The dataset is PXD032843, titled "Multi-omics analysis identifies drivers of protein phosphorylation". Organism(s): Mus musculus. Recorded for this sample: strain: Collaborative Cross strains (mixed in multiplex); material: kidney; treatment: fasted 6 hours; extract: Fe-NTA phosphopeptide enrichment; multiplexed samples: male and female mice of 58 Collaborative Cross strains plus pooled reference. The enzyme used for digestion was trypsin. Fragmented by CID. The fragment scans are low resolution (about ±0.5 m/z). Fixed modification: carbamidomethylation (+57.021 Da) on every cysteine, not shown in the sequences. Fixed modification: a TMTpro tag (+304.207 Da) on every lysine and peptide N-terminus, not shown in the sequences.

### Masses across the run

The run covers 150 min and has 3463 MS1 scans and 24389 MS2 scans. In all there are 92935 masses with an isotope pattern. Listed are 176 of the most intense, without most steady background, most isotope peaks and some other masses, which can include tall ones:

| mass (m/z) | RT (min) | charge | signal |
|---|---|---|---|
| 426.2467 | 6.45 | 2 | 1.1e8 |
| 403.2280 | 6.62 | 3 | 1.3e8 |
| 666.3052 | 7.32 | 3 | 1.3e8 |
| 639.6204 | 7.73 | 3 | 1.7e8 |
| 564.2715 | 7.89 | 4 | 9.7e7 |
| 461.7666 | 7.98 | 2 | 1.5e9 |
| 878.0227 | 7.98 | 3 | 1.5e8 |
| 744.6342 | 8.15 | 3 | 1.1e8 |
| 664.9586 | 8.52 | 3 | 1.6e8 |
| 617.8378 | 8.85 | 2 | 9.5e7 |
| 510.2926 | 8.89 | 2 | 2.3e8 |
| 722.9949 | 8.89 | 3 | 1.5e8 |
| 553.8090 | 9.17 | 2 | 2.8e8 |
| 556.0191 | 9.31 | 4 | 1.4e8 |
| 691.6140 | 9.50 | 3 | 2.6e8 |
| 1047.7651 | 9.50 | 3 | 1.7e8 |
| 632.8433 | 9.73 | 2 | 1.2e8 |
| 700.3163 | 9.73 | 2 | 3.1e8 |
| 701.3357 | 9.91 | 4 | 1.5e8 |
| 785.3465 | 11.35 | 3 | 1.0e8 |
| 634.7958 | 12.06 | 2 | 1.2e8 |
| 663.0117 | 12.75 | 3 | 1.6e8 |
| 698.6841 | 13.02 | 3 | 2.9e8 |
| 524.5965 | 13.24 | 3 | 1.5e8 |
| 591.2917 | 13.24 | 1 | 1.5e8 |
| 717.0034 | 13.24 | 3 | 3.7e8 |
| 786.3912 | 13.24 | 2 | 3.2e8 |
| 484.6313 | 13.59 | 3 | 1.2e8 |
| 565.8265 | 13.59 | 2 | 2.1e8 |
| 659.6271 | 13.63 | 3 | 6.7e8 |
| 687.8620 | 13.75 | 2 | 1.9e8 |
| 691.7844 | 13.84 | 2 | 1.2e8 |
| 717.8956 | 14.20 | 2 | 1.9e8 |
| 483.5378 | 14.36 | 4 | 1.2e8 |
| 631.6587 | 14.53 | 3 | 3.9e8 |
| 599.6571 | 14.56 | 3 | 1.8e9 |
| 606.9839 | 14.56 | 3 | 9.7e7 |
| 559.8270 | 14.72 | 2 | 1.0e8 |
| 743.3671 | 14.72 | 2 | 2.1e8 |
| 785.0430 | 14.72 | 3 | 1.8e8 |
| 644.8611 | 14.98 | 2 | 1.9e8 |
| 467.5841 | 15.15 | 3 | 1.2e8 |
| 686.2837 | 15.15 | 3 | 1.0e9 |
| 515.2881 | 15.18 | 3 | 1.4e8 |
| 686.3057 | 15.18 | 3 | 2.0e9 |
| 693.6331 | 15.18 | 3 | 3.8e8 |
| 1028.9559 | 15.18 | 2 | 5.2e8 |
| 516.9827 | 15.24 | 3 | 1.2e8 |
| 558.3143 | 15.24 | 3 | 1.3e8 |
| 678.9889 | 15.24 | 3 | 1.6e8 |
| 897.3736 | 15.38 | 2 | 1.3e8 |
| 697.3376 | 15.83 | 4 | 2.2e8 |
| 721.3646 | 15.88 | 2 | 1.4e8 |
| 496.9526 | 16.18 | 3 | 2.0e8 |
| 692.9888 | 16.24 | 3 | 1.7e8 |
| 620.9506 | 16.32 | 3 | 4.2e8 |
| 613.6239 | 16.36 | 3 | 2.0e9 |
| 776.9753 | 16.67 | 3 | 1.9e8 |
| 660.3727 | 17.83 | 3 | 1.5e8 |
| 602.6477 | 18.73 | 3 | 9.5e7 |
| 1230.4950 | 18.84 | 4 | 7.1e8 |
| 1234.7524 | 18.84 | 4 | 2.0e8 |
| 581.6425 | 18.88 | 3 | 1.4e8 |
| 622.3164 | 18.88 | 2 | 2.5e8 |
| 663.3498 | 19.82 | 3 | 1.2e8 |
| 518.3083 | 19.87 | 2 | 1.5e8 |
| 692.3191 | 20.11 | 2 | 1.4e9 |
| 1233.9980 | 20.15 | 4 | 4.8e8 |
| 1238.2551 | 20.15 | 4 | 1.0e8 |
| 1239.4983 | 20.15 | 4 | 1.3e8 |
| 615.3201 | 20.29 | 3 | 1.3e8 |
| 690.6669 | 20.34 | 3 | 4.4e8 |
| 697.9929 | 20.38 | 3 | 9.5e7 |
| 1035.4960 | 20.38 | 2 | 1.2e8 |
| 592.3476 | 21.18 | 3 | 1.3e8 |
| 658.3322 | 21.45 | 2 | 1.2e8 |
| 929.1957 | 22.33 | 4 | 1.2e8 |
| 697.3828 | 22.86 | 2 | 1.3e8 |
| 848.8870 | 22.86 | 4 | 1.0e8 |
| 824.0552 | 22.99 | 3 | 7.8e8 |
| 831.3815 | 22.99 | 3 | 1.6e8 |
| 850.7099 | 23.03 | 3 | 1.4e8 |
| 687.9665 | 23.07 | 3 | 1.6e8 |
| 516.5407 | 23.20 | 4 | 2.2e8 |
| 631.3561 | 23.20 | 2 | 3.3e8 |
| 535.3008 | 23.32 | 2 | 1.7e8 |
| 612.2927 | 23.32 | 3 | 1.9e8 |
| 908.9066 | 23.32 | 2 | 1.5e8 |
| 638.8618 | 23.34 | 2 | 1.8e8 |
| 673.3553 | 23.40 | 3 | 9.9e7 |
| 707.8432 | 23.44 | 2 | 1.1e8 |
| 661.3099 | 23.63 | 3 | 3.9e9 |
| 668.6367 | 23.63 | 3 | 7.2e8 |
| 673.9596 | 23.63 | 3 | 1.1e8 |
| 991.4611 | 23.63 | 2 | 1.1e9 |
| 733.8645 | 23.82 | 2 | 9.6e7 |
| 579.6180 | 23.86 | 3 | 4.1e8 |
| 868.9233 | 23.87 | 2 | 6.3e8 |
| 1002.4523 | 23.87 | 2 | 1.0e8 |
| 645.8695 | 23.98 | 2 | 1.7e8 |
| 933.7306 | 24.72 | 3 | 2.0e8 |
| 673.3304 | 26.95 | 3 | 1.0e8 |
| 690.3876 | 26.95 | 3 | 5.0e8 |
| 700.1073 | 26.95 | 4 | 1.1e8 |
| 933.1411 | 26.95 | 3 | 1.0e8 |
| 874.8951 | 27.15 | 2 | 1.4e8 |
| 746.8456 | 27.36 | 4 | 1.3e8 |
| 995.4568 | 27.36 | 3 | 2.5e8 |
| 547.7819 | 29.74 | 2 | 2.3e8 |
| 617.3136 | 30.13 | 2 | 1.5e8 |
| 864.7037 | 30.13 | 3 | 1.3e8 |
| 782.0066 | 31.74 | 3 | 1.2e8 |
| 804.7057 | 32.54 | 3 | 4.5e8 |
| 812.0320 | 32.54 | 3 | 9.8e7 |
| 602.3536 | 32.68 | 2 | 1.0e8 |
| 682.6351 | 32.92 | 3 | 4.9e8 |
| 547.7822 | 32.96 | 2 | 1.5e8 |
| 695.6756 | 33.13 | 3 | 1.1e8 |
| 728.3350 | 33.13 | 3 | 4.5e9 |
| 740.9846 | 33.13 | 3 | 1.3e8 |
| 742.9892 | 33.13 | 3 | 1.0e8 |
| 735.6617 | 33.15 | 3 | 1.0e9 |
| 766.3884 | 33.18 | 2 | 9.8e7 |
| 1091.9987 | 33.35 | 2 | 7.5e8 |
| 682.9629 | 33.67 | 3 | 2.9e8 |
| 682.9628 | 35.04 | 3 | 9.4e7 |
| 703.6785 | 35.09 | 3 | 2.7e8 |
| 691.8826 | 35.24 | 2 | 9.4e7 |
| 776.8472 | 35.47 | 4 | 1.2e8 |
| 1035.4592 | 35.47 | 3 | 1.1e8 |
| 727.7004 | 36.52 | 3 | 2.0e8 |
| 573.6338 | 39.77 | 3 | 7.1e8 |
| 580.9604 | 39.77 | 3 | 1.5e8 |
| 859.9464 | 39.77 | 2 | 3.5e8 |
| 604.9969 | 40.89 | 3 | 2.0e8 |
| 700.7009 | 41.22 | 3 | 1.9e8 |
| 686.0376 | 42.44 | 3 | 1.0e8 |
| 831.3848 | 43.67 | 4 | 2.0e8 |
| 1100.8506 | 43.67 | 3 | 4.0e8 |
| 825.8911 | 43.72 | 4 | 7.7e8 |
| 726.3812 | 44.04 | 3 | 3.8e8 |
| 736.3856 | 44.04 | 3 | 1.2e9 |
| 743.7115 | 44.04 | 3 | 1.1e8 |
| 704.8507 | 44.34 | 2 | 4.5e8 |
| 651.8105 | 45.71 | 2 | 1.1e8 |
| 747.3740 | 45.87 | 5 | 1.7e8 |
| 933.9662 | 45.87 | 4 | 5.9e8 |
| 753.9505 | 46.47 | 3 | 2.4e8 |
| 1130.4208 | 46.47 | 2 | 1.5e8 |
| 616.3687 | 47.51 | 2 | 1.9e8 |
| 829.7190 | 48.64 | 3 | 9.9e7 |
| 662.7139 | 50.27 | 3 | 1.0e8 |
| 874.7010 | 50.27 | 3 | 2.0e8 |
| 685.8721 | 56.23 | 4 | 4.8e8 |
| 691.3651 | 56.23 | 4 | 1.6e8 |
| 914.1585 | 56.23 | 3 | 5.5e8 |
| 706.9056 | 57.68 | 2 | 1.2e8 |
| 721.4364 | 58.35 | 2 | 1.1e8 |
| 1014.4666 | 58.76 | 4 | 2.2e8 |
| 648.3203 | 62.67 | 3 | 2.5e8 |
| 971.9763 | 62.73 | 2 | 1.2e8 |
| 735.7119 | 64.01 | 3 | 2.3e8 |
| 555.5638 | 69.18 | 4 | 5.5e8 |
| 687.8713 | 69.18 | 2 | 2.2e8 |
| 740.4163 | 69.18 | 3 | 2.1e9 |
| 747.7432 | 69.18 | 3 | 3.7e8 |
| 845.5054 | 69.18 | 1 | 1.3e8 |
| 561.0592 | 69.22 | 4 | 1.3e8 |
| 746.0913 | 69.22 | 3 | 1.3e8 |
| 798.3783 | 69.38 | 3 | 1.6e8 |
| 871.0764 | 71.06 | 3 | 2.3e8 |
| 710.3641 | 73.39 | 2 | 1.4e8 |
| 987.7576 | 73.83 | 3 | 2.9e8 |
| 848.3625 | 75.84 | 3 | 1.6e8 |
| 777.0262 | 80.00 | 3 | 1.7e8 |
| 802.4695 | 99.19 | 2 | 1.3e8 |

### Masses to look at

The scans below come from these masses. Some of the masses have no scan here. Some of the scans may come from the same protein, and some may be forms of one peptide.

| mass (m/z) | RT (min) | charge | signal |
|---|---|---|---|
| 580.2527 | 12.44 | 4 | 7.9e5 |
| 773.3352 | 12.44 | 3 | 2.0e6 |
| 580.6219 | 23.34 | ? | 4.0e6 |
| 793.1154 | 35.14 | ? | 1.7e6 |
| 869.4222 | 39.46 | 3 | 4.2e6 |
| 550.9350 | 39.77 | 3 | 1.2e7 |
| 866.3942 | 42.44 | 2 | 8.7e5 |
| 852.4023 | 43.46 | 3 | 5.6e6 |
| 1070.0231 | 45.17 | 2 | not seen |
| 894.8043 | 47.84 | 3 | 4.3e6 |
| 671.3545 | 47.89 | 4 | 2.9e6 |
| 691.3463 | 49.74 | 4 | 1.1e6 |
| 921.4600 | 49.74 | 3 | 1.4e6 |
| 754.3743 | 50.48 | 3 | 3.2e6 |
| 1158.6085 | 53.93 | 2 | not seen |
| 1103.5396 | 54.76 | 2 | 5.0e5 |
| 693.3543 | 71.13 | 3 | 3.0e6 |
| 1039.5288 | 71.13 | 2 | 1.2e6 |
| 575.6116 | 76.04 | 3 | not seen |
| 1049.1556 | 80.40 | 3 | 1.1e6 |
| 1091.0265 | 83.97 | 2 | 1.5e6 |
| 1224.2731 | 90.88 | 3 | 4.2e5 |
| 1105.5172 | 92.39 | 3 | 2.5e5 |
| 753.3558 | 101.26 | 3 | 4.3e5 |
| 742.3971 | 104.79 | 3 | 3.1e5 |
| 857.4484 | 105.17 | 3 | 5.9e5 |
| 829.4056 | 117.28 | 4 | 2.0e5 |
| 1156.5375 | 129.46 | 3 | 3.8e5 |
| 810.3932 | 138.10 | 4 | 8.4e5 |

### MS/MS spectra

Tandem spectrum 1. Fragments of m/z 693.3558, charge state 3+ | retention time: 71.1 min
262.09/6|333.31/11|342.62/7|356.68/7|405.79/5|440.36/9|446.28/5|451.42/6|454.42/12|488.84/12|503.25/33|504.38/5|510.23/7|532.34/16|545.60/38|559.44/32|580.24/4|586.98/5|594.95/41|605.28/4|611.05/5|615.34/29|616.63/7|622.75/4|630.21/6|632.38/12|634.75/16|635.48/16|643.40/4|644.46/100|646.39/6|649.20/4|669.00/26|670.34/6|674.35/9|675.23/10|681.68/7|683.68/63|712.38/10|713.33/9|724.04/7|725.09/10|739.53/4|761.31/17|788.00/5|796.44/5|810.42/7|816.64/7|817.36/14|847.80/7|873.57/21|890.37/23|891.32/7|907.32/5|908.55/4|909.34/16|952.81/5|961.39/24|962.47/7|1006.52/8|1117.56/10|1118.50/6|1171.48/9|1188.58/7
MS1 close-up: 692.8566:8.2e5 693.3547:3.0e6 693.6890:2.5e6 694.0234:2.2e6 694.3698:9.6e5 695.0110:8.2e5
Labelled peaks: y(2) +SR (262.09) | y(3) +A (333.31) | y(4) +L (446.28) | y(5) +G (503.25) | y(6) +E (632.38) | y(7) +E (761.31) | y(8) +E (890.37) | y(9) +A (961.39) | y(11) +PL (1171.48) | y(12)^2+ +P (634.75) | y(13)^2+ +P (683.68) | b(2) +LN (532.34) | b(4) +T(+79.97)P (810.42) | b(5) +P (907.32) | b(7) +PL (1117.56) | b(7)^2+ (559.44) | b(8) +A (1188.58) | b(8)^2+ (594.95) | b(10)^2+ +EE (724.04) | b(12)^2+ +EG (817.36) | b(13)^2+ +L (873.57) | b(14)^2+ +A (909.34) | y(13)-H2O^2+ (674.35) | y(14)-H3PO4^2+ (725.09) | b(3)-H3PO4 (615.34) | b(4)-H3PO4 (712.38) | b(8)-H3PO4^2+ (545.60) | b(11)-H3PO4^2+ (739.53) | y(8) isotope (891.32) | y(9) isotope (962.47) | b(7) isotope (1118.50)
Potential peptides:
1. LNT(+79.97)PPPLAEEEGLASR	99%
Protein: Ankyrin-1 (Ank1, Q02357)

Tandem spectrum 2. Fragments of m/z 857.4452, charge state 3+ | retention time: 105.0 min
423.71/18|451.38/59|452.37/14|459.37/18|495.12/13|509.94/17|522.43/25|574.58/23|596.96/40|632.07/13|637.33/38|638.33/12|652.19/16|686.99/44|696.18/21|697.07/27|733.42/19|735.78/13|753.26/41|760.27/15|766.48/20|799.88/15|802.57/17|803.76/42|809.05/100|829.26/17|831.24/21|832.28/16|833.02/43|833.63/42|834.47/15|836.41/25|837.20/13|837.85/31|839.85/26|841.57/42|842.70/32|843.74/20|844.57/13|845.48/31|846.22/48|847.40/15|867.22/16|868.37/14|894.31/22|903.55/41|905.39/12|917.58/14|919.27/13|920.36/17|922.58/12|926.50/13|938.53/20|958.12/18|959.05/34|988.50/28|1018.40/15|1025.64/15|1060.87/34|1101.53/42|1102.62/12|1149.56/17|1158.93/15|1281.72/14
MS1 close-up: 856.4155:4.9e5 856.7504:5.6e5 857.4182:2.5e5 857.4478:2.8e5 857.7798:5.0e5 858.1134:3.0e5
Labelled peaks: y(1) +K (451.38) | y(2) +A (522.43) | y(3) +D (637.33) | y(4) +E (766.48) | y(6) +AT (938.53) | y(12)^2+ (833.63) | b(5) (905.39) | b(8)^2+ +LED (632.07) | b(10)^2+ +EL (753.26) | b(16)^2+ (1060.87) | y(1) isotope (452.37) | y(3) isotope (638.33)
Potential peptides:
1. TQLEELEDELQATEDAK	85%
2. another sequence or form	15%
Protein: Myosin-9 (Myh9, Q8VDD5) (or a close relative)

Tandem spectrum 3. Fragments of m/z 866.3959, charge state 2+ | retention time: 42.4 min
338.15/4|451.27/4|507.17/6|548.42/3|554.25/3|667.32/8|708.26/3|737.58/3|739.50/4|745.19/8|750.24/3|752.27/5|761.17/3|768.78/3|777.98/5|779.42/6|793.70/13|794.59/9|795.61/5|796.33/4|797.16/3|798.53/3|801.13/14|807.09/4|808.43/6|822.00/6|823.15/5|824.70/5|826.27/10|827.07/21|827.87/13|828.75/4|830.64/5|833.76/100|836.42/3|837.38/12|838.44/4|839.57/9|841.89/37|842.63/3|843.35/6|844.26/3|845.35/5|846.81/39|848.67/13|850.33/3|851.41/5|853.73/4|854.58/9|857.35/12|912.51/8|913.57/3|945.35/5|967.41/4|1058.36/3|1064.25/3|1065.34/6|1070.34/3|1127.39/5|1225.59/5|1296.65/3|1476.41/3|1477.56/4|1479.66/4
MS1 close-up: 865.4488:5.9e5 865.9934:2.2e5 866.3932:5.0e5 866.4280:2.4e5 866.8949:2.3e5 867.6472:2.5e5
Labelled peaks: y(2) +YR (338.15) | y(4) +SE (554.25) | y(5) +L (667.32) | y(6) +E (796.33) | y(8) +YV (1058.36) | y(9) +S(+79.97) (1225.59) | b(2) +SD (507.17) | b(4) +S(+79.97)Y (837.38) | b(6) +VE (1065.34) | y(9)-H3PO4 (1127.39) | b(4)-H3PO4 (739.50) | b(6)-H3PO4 (967.41) | b(9)-H3PO4 (1296.65) | prec-H2O^2+ (857.35)
Potential peptides:
1. SDS(+79.97)YVELSEYR	90%
Protein: Nuclear cap-binding protein subunit 2 (Ncbp2, Q9CQ49)

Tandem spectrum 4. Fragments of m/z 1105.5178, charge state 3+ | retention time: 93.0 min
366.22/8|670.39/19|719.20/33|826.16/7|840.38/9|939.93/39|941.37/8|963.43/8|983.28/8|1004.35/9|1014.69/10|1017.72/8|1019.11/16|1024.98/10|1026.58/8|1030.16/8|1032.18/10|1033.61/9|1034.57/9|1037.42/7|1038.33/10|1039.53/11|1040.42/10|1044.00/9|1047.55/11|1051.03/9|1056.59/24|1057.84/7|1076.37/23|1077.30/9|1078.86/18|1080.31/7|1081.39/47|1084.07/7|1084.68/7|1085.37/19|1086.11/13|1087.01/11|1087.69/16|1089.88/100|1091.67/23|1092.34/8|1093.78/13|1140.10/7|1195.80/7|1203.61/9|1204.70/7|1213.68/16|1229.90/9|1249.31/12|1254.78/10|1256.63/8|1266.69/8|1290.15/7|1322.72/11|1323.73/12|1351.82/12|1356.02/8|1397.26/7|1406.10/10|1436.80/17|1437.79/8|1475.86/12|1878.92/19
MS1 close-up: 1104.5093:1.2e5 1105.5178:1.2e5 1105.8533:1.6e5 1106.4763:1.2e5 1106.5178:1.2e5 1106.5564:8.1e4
Labelled peaks: y(6) (670.39) | y(13) (1436.80) | y(13)^2+ (719.20) | y(18)^2+ (1019.11) | b(13) (1878.92) | b(13)^2+ (939.93) | b(15)^2+ +PS (1032.18) | b(19)^2+ (1266.69) | b(15)-H3PO4^2+ (983.28) | b(16)-H3PO4^2+ (1039.53) | a(6) (1076.37) | b(21)-H3PO4^2+ or y(12)-NH3 (1322.72) | y(13) isotope (1437.79)
Potential peptides:
1. CYDS(+79.97)PPSSPEM(+15.99)NIPSLNNQLPVDAIR	35%
2. CYDSPPSS(+79.97)PEM(+15.99)NIPSLNNQLPVDAIR	20%
3. another sequence or form	45%
Protein: Protein PALS2 (Pals2, Q9JLB0), if the peptide is right

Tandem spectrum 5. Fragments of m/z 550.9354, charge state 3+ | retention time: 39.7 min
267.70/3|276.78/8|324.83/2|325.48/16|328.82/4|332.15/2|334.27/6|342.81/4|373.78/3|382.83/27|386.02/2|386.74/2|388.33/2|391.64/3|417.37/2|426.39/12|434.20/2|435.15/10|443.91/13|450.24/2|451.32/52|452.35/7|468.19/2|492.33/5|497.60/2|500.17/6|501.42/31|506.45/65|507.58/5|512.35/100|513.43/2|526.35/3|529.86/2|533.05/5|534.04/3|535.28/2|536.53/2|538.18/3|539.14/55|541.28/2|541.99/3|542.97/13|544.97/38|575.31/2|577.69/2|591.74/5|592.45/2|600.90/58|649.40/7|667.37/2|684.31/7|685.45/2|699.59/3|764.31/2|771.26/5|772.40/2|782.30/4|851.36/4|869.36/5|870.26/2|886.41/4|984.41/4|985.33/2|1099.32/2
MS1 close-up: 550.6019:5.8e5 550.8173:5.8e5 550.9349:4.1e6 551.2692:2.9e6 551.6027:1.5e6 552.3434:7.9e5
Labelled peaks: y(1) +K (451.32) | y(2)^2+ +T (276.78) | y(3) +D (667.37) | y(3)^2+ (334.27) | b(5) (984.41) | b(7)^2+ +DT (600.90) | y(3)-H2O (649.40) | y(4)-H2O^2+ (382.83) | b(3)-H3PO4 (684.31) | b(4)-H3PO4 (771.26) | b(5)-H3PO4 (886.41) | b(5)-H3PO4^2+ (443.91) | b(6)-H3PO4^2+ (501.42) | b(4)-H2O^2+ or y(5)-H2O^2+ (426.39) | b(4)^2+ or y(5)^2+ (435.15) | prec-H2O^3+ (544.97) | y(1) isotope (452.35) | b(3)-H3PO4 isotope (685.45) | b(4)-H3PO4 isotope (772.40) | b(5) isotope (985.33)
Potential peptides:
1. YS(+79.97)FSDDTK	75%
2. YSFS(+79.97)DDTK	25%
Protein: Sorbin and SH3 domain-containing protein 1 (Sorbs1, Q62417)

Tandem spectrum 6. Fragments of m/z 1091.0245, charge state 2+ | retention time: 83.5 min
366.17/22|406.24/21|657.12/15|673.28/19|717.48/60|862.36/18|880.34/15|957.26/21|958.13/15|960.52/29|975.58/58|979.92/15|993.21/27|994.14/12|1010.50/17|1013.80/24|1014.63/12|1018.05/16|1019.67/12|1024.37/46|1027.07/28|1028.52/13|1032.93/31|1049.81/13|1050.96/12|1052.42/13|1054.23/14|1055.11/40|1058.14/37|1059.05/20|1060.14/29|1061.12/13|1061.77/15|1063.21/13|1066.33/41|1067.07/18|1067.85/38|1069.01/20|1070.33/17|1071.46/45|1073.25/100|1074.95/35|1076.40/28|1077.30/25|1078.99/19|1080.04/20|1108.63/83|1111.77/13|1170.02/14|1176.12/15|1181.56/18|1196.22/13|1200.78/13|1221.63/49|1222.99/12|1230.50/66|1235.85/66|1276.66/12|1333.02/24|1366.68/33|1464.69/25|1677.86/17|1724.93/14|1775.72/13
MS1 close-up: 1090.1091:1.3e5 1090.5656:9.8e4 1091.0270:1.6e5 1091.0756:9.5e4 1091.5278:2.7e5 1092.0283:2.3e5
Labelled peaks: y(8) (960.52) | y(9) +L (1073.25) | y(12) +YID (1464.69) | y(15) +PVD (1775.72) | b(1) +T (406.24) | b(4) +PVD (717.48) | b(5) +Y (880.34) | b(7) +ID (1108.63) | b(8) +L (1221.63) | y(12)-H3PO4 (1366.68) | y(15)-H3PO4 (1677.86) | b(13)-H3PO4 (1724.93) | y(8)-H3PO4 or b(5)-H2O (862.36) | y(9)-H3PO4 or b(6)-H2O (975.58)
Potential peptides:
1. TPVDYIDLPYSSS(+79.97)PSR	45%
2. TPVDYIDLPYS(+79.97)SSPSR	20%
3. TPVDYIDLPYSS(+79.97)SPSR	15%
4. TPVDYIDLPYSSSPS(+79.97)R	5%
Protein: Sorbin and SH3 domain-containing protein 1 (Sorbs1, Q62417)

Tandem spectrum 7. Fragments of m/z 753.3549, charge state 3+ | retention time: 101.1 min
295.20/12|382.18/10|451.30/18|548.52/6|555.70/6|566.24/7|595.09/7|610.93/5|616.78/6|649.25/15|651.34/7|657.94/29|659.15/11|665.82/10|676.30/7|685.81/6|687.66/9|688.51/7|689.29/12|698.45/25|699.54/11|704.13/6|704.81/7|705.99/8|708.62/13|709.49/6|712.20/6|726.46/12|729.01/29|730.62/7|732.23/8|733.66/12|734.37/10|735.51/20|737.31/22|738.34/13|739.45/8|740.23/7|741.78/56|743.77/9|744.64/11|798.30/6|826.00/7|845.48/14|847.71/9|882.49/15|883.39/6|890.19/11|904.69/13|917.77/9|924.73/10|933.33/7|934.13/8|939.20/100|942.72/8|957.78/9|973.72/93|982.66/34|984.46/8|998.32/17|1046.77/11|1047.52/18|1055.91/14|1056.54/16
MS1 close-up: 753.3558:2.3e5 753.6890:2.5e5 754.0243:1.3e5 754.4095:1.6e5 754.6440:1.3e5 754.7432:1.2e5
Labelled peaks: y(2) +FE (295.20) | y(3) +S (382.18) | y(12)^2+ (685.81) | y(13)^2+ +D (743.77) | b(9)^2+ (651.34) | b(12)^2+ +HPD (826.00) | b(13)^2+ +L (882.49) | b(14)^2+ +L (939.20) | b(15)^2+ +S (982.66) | b(16)^2+ +F (1055.91) | b(6)-H2O (984.46) | b(14)-H3PO4^2+ (890.19) | b(15)-H3PO4^2+ (933.33) | b(15)-H2O^2+ (973.72)
Potential peptides:
1. TSS(+79.97)LDNEGLHPDLLSFE	50%
2. TS(+79.97)SLDNEGLHPDLLSFE	40%
3. T(+79.97)SSLDNEGLHPDLLSFE	10%
Protein: Predicted gene 7694 (Gm7694, J3QNH8)

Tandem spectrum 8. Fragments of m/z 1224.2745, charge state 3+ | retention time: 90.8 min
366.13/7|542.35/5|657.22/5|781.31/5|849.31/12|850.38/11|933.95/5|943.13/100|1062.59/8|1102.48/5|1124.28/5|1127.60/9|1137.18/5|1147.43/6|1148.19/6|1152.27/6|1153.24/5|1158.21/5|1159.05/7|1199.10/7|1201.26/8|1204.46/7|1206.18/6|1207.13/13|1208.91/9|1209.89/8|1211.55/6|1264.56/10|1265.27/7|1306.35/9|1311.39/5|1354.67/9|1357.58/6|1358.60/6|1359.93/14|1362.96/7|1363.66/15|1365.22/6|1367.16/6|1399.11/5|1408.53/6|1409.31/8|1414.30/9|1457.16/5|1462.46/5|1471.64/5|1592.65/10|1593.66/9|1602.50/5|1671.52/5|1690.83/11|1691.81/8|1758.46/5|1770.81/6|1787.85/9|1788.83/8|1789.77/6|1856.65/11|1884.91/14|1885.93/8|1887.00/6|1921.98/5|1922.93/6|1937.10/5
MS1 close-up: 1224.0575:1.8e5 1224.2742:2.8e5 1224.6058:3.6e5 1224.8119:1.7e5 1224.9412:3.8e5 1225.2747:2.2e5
Labelled peaks: y(22)^2+ (1362.96) | b(10) (1357.58) | b(14) (1787.85) | b(15) +P (1884.91) | b(24)^2+ (1457.16) | y(19)-H2O^2+ (1206.18) | b(6)-H3PO4 (849.31) | b(8)-H2O (1127.60) | b(24)-H3PO4^2+ (1408.53) | b(10) isotope (1358.60) | b(14) isotope (1788.83) | b(15) isotope (1885.93)
Potential peptides:
1. MSSAVS(+79.97)PTPDITSEPPGYIYSSNFHAVK	35%
2. MSSAVSPT(+79.97)PDITSEPPGYIYSSNFHAVK	5%
3. MSS(+79.97)AVSPTPDITSEPPGYIYSSNFHAVK	5%
4. MS(+79.97)SAVSPTPDITSEPPGYIYSSNFHAVK	5%
5. another sequence or form	50%
Protein: a variant or close relative of Sorbin and SH3 domain-containing protein 1 (Sorbs1, Q62417), if the peptide is right

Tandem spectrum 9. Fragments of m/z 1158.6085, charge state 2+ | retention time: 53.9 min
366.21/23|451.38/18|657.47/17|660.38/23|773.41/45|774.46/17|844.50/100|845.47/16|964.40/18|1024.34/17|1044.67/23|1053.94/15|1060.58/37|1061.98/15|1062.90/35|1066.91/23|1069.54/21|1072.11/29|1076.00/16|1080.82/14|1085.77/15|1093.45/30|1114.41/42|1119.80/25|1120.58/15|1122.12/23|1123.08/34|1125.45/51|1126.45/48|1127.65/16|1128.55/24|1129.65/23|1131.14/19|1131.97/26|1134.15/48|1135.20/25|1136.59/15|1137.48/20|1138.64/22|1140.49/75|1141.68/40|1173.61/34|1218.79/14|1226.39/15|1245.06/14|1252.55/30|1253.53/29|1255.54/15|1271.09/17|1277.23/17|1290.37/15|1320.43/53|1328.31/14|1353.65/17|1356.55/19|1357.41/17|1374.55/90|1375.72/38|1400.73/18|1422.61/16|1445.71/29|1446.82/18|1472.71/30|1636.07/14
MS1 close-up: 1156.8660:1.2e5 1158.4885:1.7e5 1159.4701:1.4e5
Labelled peaks: y(1) +K (451.38) | y(10) (1472.71) | b(3) +QNL (660.38) | b(4) +L (773.41) | b(5) +A (844.50) | b(7) +PQ (1069.54) | b(10) +NAV (1353.65) | y(6)-H3PO4 (964.40) | y(10)-H3PO4 (1374.55) | y(11)-H3PO4 (1445.71) | b(4) isotope (774.46) | b(5) isotope (845.47) | y(11)-H3PO4 isotope (1446.82)
Potential peptides:
1. QNLLAPQNAVSS(+79.97)EEK	65%
2. QNLLAPQNAVS(+79.97)SEEK	35%
Protein: Osteopontin (Spp1, P10923)

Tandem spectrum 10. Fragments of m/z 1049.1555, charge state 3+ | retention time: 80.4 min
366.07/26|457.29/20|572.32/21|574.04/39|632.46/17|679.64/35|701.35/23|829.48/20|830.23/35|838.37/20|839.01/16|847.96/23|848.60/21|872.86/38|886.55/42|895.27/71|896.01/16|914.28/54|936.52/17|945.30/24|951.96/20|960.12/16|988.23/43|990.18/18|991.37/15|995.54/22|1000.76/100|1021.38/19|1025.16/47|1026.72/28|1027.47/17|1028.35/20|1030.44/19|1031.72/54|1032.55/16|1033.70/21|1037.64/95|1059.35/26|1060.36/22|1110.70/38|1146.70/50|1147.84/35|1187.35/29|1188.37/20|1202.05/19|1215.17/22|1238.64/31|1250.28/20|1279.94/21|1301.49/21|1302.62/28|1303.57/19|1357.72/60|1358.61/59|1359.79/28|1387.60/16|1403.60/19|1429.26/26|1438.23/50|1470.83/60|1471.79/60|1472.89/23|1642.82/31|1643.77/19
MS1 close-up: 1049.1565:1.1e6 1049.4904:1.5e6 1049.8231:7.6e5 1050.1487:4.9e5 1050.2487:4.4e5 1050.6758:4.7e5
Labelled peaks: y(4) (457.29) | y(5) +D (572.32) | y(6) +E (701.35) | y(7) +E (830.23) | y(8) +D (945.30) | y(9) +N (1059.35) | y(11) +GA (1187.35) | y(12) +N (1301.49) | y(17)^2+ (895.27) | y(19)^2+ +VI (1000.76) | b(3) +LTL (632.46) | b(10) (1357.72) | b(11) +L (1470.83) | b(13) +GD (1642.82) | b(14)^2+ +T (872.86) | y(16)-H2O^2+ (829.48) | b(9)-H3PO4 (1146.70) | b(15)-H2O^2+ (914.28) | b(22)-H3PO4^2+ (1238.64) | a(7) (1030.44) | y(16)^2+ or b(5)-H2O (838.37) | y(9) isotope (1060.36) | b(9)-H3PO4 isotope (1147.84) | y(11) isotope (1188.37) | b(10) isotope (1358.61) | b(11) isotope (1471.79) | b(13) isotope (1643.77)
Potential peptides:
1. LTLS(+79.97)GSDSVILGDTTNGANDEEDGQPR	35%
2. LTLSGS(+79.97)DSVILGDTTNGANDEEDGQPR	35%
3. LTLSGSDS(+79.97)VILGDTTNGANDEEDGQPR	20%
4. LT(+79.97)LSGSDSVILGDTTNGANDEEDGQPR	5%
Protein: Serine incorporator 3 (Serinc3, Q9QZI9)

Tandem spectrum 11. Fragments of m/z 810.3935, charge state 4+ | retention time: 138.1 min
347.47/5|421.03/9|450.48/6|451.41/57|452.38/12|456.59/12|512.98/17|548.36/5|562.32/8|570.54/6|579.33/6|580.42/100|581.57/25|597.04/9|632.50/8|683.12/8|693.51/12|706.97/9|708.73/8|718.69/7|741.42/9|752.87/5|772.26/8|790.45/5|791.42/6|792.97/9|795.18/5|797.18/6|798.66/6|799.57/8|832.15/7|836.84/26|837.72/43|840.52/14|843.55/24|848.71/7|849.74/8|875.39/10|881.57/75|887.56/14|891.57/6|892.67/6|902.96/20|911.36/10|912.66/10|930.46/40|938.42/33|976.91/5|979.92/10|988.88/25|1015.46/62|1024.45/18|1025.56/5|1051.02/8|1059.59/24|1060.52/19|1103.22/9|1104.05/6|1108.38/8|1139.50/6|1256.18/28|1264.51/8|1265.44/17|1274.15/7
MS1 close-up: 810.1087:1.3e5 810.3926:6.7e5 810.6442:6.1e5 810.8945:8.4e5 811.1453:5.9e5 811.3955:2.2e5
Labelled peaks: y(1) +K (451.41) | y(2) +E (580.42) | y(3) +L (693.51) | y(3)^2+ (347.47) | y(8)^2+ (597.04) | y(9)^2+ +A (632.50) | y(10)^2+ +T (683.12) | y(11)^2+ +A (718.69) | y(13)^2+ +EM (848.71) | y(14)^2+ +Q (912.66) | y(15)^2+ +E (976.91) | y(17)^2+ +DF (1108.38) | b(3) +LCY (741.42) | b(4) +V (840.52) | b(11)^2+ (836.84) | b(13)^2+ +MA (938.42) | b(14)^2+ +T (988.88) | b(16)^2+ +AA (1059.59) | b(17)^2+ +S (1103.22) | y(2)-H2O (562.32) | y(4)-NH3 (843.55) | y(5)-NH3 (930.46) | y(13)-H3PO4^2+ (799.57) | b(15)^2+ or b(6) (1024.45) | y(1) isotope (452.38) | y(2) isotope (581.57)
Potential peptides:
1. LCYVALDFEQEMATAASSSS(+79.97)LEK	35%
2. LCYVALDFEQEMATAASSS(+79.97)SLEK	30%
3. LCYVALDFEQEMATAASS(+79.97)SSLEK	20%
4. LCYVALDFEQEMATAAS(+79.97)SSSLEK	10%
Protein: Actin, cytoplasmic 2 (Actg1, P63260) (or a close relative)

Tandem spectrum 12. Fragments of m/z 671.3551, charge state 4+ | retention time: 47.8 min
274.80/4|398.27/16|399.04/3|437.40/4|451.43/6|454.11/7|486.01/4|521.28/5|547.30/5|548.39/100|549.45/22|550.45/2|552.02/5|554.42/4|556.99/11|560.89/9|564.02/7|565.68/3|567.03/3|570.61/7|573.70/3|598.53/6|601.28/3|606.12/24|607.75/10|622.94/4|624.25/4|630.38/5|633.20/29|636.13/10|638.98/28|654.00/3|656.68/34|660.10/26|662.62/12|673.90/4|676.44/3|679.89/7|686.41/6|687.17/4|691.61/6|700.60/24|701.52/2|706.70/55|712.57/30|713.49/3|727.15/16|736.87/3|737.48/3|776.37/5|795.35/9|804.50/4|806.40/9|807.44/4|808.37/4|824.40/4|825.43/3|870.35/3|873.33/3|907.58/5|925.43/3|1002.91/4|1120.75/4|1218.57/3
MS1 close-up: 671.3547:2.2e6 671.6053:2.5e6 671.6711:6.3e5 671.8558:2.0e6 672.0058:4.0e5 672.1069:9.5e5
Labelled peaks: y(1) +K (451.43) | y(2) +P (548.39) | y(11)^2+ (686.41) | y(12)^2+ +T (736.87) | b(5) (676.44) | b(7) +GA (804.50) | b(11)^2+ (606.12) | b(12)^2+ +T (656.68) | b(16)^2+ (824.40) | b(8)-H3PO4 (873.33) | b(11)-H3PO4^2+ (556.99) | b(12)-H3PO4^2+ (607.75) | b(14)-H3PO4^2+ (691.61) | b(15)-H3PO4^2+ (727.15) | y(2) isotope (549.45)
Potential peptides:
1. AASAAGAS(+79.97)PAATPAAPESGTIPK	90%
Protein: Alkyldihydroxyacetonephosphate synthase, peroxisomal (Agps, Q8C0I1)

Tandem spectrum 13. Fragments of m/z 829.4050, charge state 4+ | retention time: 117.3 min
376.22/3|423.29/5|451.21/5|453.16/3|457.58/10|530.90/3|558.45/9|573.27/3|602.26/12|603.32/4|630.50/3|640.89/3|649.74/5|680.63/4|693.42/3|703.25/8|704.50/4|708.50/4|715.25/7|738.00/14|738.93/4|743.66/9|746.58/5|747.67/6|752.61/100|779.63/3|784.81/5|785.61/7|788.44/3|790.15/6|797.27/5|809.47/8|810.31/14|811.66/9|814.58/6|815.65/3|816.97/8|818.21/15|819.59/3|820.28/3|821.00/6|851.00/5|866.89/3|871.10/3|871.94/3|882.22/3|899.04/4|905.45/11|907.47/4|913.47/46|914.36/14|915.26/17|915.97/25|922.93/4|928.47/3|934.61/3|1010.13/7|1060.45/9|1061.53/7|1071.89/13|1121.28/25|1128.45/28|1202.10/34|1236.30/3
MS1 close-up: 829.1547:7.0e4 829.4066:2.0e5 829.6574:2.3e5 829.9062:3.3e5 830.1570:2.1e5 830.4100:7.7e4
Labelled peaks: y(5) (602.26) | y(6) +T (703.25) | y(8) +PL (913.47) | y(8)^2+ (457.58) | y(9) +F (1060.45) | y(13)^2+ (743.66) | b(5) (905.45) | b(7)^2+ +PL (558.45) | b(16)^2+ (1071.89) | b(17)^2+ +L (1128.45) | b(14)-H3PO4^2+ or b(13)^2+ (915.26) | y(5) isotope (603.32) | y(8) isotope (914.36) | y(9) isotope (1061.53)
Potential peptides:
1. AHS(+79.97)PQPLPFDPEEPSQLFPLTPENSR	99%
Protein: Connector enhancer of kinase suppressor of Ras 1 (Cnksr1, A2A9K7)

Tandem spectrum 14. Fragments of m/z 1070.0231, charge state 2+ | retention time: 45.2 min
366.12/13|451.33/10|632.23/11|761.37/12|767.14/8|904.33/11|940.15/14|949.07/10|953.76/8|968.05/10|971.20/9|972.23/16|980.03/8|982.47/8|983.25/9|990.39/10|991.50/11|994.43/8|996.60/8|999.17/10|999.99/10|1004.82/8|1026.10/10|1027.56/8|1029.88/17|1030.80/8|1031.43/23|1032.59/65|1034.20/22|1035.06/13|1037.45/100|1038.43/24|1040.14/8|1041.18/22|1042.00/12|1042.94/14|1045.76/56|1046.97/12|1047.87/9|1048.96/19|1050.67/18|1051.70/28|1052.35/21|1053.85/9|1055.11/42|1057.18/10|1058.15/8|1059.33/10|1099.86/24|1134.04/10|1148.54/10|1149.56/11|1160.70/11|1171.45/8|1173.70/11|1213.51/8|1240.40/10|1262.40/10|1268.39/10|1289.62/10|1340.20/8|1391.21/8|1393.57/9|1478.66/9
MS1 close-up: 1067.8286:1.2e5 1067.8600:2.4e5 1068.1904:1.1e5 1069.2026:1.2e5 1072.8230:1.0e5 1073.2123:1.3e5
Labelled peaks: y(1) +K (451.33) | y(5)-NH3 (982.47) | b(6)-NH3 (994.43)
Potential peptides:
1. S(+79.97)WGPAQEYQEQK	30%
2. another sequence or form	70%
Protein: F-actin-uncapping protein LRRC16A (Carmil1, Q6EDY6), if the peptide is right

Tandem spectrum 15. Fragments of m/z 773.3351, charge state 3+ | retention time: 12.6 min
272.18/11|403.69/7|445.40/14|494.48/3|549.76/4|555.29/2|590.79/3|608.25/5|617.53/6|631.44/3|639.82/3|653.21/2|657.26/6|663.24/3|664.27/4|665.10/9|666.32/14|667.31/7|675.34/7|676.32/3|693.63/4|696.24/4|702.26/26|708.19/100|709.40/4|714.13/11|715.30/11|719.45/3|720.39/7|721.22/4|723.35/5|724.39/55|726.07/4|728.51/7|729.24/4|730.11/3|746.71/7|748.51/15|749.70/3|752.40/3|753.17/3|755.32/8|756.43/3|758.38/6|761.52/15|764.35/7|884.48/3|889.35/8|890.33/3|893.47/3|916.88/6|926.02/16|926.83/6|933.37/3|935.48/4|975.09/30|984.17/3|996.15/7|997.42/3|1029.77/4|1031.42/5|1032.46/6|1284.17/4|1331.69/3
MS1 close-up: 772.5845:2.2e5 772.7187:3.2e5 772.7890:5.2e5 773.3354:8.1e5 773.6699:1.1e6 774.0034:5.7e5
Labelled peaks: y(2) +PR (272.18) | y(5) +AET(+79.97) (653.21) | y(12) (1331.69) | y(12)^2+ (666.32) | b(8)^2+ (639.82) | b(14)^2+ (933.37) | b(16)^3+ +T(+79.97)P (715.30) | y(5)-H3PO4 (555.29) | y(13)-H3PO4^2+ (708.19) | b(5)-H3PO4 (889.35) | b(5)-H3PO4^2+ (445.40) | b(8)-H3PO4^2+ (590.79) | b(14)-H3PO4^2+ (884.48) | b(15)-H3PO4^2+ (975.09) | b(5)-H3PO4 isotope (890.33)
Potential peptides:
1. TERDT(+79.97)PGHGSGWAET(+79.97)PR	85%
2. T(+79.97)ERDTPGHGSGWAET(+79.97)PR	5%
Protein: Splicing factor 3B subunit 1 (Sf3b1, Q99NB9)

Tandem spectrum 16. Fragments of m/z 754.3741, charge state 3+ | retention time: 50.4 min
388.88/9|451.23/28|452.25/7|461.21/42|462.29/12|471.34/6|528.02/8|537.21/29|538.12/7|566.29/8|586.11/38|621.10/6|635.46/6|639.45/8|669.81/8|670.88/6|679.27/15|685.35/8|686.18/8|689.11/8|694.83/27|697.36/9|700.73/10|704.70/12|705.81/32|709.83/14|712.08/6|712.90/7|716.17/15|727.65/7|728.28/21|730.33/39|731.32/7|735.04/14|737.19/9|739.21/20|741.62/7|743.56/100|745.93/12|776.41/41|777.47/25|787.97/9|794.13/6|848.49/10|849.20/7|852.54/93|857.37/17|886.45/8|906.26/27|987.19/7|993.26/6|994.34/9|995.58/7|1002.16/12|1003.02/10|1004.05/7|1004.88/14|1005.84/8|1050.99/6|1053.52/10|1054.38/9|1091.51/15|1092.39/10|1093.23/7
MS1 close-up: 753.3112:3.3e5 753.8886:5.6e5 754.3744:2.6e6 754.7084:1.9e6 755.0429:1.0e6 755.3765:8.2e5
Labelled peaks: y(1) +K (451.23) | y(2) +D (566.29) | y(3) +L (679.27) | y(4) +P (776.41) | y(4)^2+ (388.88) | y(6) +WE (1091.51) | y(9)^2+ +RND (739.21) | b(5)^2+ (471.34) | b(7)^2+ +ND (586.11) | b(9)^2+ +WE (743.56) | b(11)^2+ +PL (848.49) | b(12)^2+ +D (906.26) | y(12)-H3PO4^2+ (886.45) | b(2)-H3PO4 (461.21) | y(6)-H2O^2+ or b(7)-H3PO4^2+ (537.21) | y(1) isotope (452.25) | b(2)-H3PO4 isotope (462.29) | y(4) isotope (777.47) | y(6) isotope (1092.39)
Potential peptides:
1. SS(+79.97)PERNDWEPLDK	95%
2. S(+79.97)SPERNDWEPLDK	5%
Protein: Sorbin and SH3 domain-containing protein 1 (Sorbs1, Q62417)

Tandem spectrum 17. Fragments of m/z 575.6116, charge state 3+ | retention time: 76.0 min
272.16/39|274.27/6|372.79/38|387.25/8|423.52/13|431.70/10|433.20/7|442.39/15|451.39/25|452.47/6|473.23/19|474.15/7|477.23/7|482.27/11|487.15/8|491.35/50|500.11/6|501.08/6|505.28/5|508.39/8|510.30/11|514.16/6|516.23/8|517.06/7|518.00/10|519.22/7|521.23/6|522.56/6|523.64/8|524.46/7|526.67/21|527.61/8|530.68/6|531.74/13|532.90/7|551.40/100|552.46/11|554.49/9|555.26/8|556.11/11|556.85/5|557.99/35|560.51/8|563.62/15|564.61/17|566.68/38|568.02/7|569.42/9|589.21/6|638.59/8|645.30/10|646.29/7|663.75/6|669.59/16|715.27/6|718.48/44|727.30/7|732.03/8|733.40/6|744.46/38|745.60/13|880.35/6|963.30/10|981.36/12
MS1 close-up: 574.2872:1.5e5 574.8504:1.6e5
Labelled peaks: y(2) +PR (272.16) | y(3) +D (387.25) | y(6) +PFI (744.46) | y(6)^2+ (372.79) | y(7)^2+ +T (423.52) | b(4) (733.40) | b(5) +F (880.35) | b(6) +T (981.36) | b(6)^2+ (491.35) | b(4)-H2O (715.27) | b(6)-H3PO4^2+ (442.39) | b(8)-H3PO4^2+ (564.61) | b(10)-H2O^2+ (718.48) | y(4)-H2O or b(6)-H2O^2+ (482.27) | y(6) isotope (745.60)
Potential peptides:
1. SS(+79.97)SSFTPFIDPR	45%
2. S(+79.97)SSSFTPFIDPR	25%
3. SSS(+79.97)SFTPFIDPR	15%
4. SSSS(+79.97)FTPFIDPR	5%
Protein: Mitogen-activated protein kinase kinase kinase kinase 4 (Map4k4, P97820)

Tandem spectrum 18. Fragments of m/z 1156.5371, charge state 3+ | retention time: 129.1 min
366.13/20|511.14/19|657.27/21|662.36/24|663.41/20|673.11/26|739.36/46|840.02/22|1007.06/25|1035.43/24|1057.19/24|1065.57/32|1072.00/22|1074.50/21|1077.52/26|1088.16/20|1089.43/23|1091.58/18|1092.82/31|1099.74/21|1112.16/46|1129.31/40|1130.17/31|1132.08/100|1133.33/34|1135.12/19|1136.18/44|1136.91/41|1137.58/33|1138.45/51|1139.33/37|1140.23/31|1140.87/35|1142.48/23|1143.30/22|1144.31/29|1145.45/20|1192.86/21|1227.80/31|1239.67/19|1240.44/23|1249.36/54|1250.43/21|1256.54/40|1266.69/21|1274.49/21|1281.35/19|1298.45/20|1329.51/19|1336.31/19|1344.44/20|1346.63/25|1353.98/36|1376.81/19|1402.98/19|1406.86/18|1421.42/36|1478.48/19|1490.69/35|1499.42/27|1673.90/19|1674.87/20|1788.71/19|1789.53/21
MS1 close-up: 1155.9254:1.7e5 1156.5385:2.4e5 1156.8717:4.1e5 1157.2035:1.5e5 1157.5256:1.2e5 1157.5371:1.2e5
Labelled peaks: b(4) (739.36) | b(8) (1227.80) | b(9) +A (1298.45) | b(12) +FLD (1673.90) | b(13) +D (1788.71) | b(15)^2+ +SH (1007.06) | b(16)^2+ +G (1035.43) | b(17)^2+ +D (1092.82) | b(19)^2+ +QA (1192.86) | b(20)^2+ +L (1249.36) | b(22)^2+ +SS (1336.31) | b(24)^2+ +GL (1421.42) | y(21)-H3PO4^2+ (1072.00) | b(26)-H3PO4^2+ (1499.42) | b(12) isotope (1674.87) | b(13) isotope (1789.53)
Potential peptides:
1. SSLFPFEDAFLDDSHGDQALSSGLSS(+79.97)PTR	65%
2. SSLFPFEDAFLDDSHGDQALSSGLS(+79.97)SPTR	15%
3. SSLFPFEDAFLDDSHGDQALSSGLSSPT(+79.97)R	5%
4. SSLFPFEDAFLDDSHGDQALSS(+79.97)GLSSPTR	5%
Protein: Cytoplasmic polyadenylation element-binding protein 3 (Cpeb3, Q7TN99)

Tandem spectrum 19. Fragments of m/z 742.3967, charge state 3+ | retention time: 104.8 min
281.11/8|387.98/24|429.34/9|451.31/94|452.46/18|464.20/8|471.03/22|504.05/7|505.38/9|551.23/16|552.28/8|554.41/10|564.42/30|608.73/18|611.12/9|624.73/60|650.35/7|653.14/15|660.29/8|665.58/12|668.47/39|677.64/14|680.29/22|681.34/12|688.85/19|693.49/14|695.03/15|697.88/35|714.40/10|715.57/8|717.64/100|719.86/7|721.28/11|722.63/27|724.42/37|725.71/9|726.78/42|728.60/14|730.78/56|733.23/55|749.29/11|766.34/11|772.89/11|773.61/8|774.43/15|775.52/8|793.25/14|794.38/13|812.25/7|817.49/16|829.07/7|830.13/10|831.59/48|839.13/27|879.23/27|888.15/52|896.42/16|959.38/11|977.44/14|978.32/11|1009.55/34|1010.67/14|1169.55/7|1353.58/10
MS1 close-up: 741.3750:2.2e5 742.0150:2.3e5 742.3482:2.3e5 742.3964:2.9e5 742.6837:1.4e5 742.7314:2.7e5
Labelled peaks: y(1) +K (451.31) | y(2) +L (564.42) | y(4) +PL (774.43) | y(4)^2+ (387.98) | y(7)^2+ +CTT(+79.97) (608.73) | y(8)^2+ +I (665.58) | b(3) +DTE (650.35) | b(4) +V (749.29) | b(5) +F (896.42) | b(6) +I (1009.55) | b(6)^2+ (505.38) | b(7) +C (1169.55) | b(9)^2+ +TT(+79.97) (726.78) | b(11)^2+ +PL (831.59) | b(12)^2+ +L (888.15) | y(5)-H3PO4^2+ (429.34) | b(9)-H3PO4 (1353.58) | b(9)-H2O^2+ (717.64) | b(12)-H3PO4^2+ (839.13) | y(3) or b(9)-H3PO4^2+ (677.64) | y(1) isotope (452.46) | y(4) isotope (775.52) | b(6) isotope (1010.67)
Potential peptides:
1. DTEVFICTT(+79.97)PLLK	80%
2. DTEVFICT(+79.97)TPLLK	15%
Protein: 5'(3')-deoxyribonucleotidase, cytosolic type (Nt5c, Q9JM14)

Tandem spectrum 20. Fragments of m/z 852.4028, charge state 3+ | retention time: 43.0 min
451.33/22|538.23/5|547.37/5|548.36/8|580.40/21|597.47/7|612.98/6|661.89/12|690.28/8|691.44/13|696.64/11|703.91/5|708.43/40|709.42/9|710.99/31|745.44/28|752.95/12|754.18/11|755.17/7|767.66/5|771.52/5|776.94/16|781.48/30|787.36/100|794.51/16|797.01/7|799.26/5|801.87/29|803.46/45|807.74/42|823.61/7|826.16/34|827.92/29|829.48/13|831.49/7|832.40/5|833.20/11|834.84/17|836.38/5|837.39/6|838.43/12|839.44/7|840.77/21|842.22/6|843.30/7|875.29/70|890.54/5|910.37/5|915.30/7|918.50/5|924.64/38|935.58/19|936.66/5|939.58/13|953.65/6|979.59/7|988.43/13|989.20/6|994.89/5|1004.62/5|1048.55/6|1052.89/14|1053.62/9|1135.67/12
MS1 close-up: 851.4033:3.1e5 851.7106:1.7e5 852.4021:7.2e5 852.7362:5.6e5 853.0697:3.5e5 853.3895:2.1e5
Labelled peaks: y(1) +K (451.33) | y(2) +E (580.40) | y(3) +Q (708.43) | y(5) +QV (935.58) | y(7) +SL (1135.67) | b(2) +LE (547.37) | b(6)^2+ (538.23) | b(9)^2+ +SEE (710.99) | b(13)^2+ (924.64) | b(14)^2+ +Q (988.43) | b(15)^2+ +E (1052.89) | y(3)-NH3 (691.44) | y(5)-NH3 (918.50) | b(8)-H3PO4^2+ (597.47) | b(9)-H3PO4^2+ (661.89) | b(10)-H2O^2+ (745.44) | b(11)-H2O^2+ (801.87) | b(12)-H3PO4^2+ (826.16) | b(14)-H3PO4^2+ (939.58) | b(12)^2+ or b(13)-H3PO4^2+ (875.29) | y(3) isotope (709.42) | y(5) isotope (936.66)
Potential peptides:
1. LES(+79.97)HGS(+79.97)SEESLQVQEK	45%
2. LESHGS(+79.97)S(+79.97)EESLQVQEK	35%
3. LES(+79.97)HGSS(+79.97)EESLQVQEK	15%
Protein: Versican core protein (Vcan, E9PYH0)

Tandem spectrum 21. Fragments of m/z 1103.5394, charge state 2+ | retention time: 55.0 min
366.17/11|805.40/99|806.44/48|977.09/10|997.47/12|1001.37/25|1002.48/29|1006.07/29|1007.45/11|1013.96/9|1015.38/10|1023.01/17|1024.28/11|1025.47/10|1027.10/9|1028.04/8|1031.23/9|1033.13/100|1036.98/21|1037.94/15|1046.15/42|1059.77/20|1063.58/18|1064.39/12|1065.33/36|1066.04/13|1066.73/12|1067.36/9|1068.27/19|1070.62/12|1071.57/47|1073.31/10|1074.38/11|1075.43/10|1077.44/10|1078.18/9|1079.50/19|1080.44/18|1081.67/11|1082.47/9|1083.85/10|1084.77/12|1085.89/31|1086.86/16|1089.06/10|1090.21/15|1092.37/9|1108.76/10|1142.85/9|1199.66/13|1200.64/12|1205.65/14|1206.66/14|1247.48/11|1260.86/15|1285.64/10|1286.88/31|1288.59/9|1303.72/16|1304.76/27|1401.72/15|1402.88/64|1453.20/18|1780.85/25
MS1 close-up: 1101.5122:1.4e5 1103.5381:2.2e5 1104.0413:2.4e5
Labelled peaks: y(9) (1007.45) | y(11) +PT (1205.65) | y(12) +V (1304.76) | y(13) +P (1401.72) | b(5) (805.40) | b(7) +PV (1001.37) | b(9) +PT (1199.66) | y(12)-H3PO4 (1206.66) | y(13)-H3PO4 (1303.72) | a(8) (1070.62) | b(5) isotope (806.44) | b(9) isotope (1200.64)
Potential peptides:
1. AGEQDPVPTPAELTS(+79.97)PGR	70%
2. AGEQDPVPTPAELT(+79.97)SPGR	20%
Protein: Sorbin and SH3 domain-containing protein 1 (Sorbs1, Q62417)

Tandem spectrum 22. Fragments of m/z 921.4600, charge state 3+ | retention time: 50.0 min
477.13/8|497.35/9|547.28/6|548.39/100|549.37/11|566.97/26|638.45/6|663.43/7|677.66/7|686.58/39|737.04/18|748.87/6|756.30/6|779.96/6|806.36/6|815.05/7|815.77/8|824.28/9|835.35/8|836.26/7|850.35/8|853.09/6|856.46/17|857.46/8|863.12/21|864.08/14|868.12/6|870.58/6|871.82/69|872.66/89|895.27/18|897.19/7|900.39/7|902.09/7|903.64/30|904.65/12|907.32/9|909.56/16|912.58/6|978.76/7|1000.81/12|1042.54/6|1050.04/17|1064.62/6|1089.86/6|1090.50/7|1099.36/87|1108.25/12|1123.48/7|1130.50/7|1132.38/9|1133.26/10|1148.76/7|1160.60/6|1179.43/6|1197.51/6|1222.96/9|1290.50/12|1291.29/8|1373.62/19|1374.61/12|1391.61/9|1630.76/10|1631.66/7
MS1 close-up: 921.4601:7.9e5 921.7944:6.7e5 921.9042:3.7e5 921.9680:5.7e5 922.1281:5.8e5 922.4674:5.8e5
Compared with scan 12, the neutral mass is about 79.97 Da heavier. Recurring here: scan 12's y(2), y(11)^2+ and y(12)^2+. Moved by the same mass: that scan's b(5) to 756.30.
Labelled peaks: y(2) +PK (548.39) | y(8)^2+ (566.97) | y(11)^2+ +PAA (686.58) | y(12)^2+ +T (737.04) | b(5) (756.30) | b(11) (1290.50) | b(12) +T (1391.61) | b(15) +PAA (1630.76) | b(19)^2+ (1000.81) | b(21)^2+ +TI (1108.25) | b(9)-H2O (1130.50) | b(12)-H2O (1373.62) | b(20)-H2O^2+ (1042.54) | b(21)-H2O^2+ (1099.36) | b(15)^2+ or b(16)-H3PO4^2+ (815.77) | y(15)^2+ or a(7) (856.46) | y(2) isotope (549.37) | b(12)-H2O isotope (1374.61) | b(15) isotope (1631.66)
Potential peptides:
1. AAS(+79.97)AAGAS(+79.97)PAATPAAPESGTIPK	90%
Protein: Alkyldihydroxyacetonephosphate synthase, peroxisomal (Agps, Q8C0I1)

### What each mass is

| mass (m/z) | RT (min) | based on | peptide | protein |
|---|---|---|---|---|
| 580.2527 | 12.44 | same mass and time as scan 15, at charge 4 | TERDT(+79.97)PGHGSGWAET(+79.97)PR (site uncertain) | Sf3b1 |
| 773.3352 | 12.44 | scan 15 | TERDT(+79.97)PGHGSGWAET(+79.97)PR (site uncertain) | Sf3b1 |
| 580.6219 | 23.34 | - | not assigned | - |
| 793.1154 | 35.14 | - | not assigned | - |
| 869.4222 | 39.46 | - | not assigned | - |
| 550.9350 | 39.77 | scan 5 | YS(+79.97)FSDDTK (site uncertain) | Sorbs1 |
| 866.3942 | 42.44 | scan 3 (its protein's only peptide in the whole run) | SDS(+79.97)YVELSEYR | Ncbp2 (rests on one peptide) |
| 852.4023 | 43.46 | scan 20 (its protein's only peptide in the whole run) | LES(+79.97)HGS(+79.97)SEESLQVQEK (site uncertain) | Vcan (rests on one peptide) |
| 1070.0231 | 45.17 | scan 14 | S(+79.97)WGPAQEYQEQK (only a guess) | Carmil1, if the peptide is right |
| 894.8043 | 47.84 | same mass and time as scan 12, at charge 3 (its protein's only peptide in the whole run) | AASAAGAS(+79.97)PAATPAAPESGTIPK | Agps (rests on one peptide) |
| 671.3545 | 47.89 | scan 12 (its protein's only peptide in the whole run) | AASAAGAS(+79.97)PAATPAAPESGTIPK | Agps (rests on one peptide) |
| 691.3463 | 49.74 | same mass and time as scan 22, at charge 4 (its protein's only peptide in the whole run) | AAS(+79.97)AAGAS(+79.97)PAATPAAPESGTIPK | Agps (rests on one peptide) |
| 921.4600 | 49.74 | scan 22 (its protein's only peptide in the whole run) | AAS(+79.97)AAGAS(+79.97)PAATPAAPESGTIPK | Agps (rests on one peptide) |
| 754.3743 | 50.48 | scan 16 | SS(+79.97)PERNDWEPLDK (site uncertain) | Sorbs1 |
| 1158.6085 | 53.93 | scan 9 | QNLLAPQNAVSS(+79.97)EEK (site uncertain) | Spp1 |
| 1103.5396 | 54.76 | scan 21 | AGEQDPVPTPAELTS(+79.97)PGR (site uncertain) | Sorbs1 |
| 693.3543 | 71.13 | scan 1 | LNT(+79.97)PPPLAEEEGLASR | Ank1 |
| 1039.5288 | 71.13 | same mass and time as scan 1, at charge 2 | LNT(+79.97)PPPLAEEEGLASR | Ank1 |
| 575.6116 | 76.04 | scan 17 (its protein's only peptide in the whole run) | SS(+79.97)SSFTPFIDPR (site uncertain) | Map4k4 (rests on one peptide) |
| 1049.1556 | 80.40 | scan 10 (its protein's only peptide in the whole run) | LTLS(+79.97)GSDSVILGDTTNGANDEEDGQPR (site uncertain) | Serinc3 (rests on one peptide) |
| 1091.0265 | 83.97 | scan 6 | TPVDYIDLPYSSS(+79.97)PSR (site uncertain) | Sorbs1 |
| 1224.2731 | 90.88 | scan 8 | MSSAVS(+79.97)PTPDITSEPPGYIYSSNFHAVK (only a guess) | a variant or close relative of Sorbs1, if the peptide is right |
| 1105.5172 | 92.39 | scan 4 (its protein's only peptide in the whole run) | CYDS(+79.97)PPSSPEM(+15.99)NIPSLNNQLPVDAIR (only a guess) | Pals2, if the peptide is right (rests on one peptide) |
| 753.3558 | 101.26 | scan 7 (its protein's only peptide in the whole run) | TSS(+79.97)LDNEGLHPDLLSFE (site uncertain) | Predicted gene 7694 (J3QNH8) (rests on one peptide) |
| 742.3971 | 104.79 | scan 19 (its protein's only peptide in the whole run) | DTEVFICTT(+79.97)PLLK (site uncertain) | Nt5c (rests on one peptide) |
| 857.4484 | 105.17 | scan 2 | TQLEELEDELQATEDAK | Myh9 (or a close relative) |
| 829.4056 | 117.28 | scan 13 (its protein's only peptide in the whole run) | AHS(+79.97)PQPLPFDPEEPSQLFPLTPENSR | Cnksr1 (rests on one peptide) |
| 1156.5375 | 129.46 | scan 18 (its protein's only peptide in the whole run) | SSLFPFEDAFLDDSHGDQALSSGLSS(+79.97)PTR (site uncertain) | Cpeb3 (rests on one peptide) |
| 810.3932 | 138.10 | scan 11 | LCYVALDFEQEMATAASSSS(+79.97)LEK (site uncertain) | Actg1 (or a close relative) |

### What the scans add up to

- Scans 5, 6, 16 and 21: 4 peptides of Sorbin and SH3 domain-containing protein 1 (Sorbs1, Q62417). These scans cover residues 171-188, 253-260, 298-310 and 1189-1204 of its 1290 residues. Scan 8 may belong here too.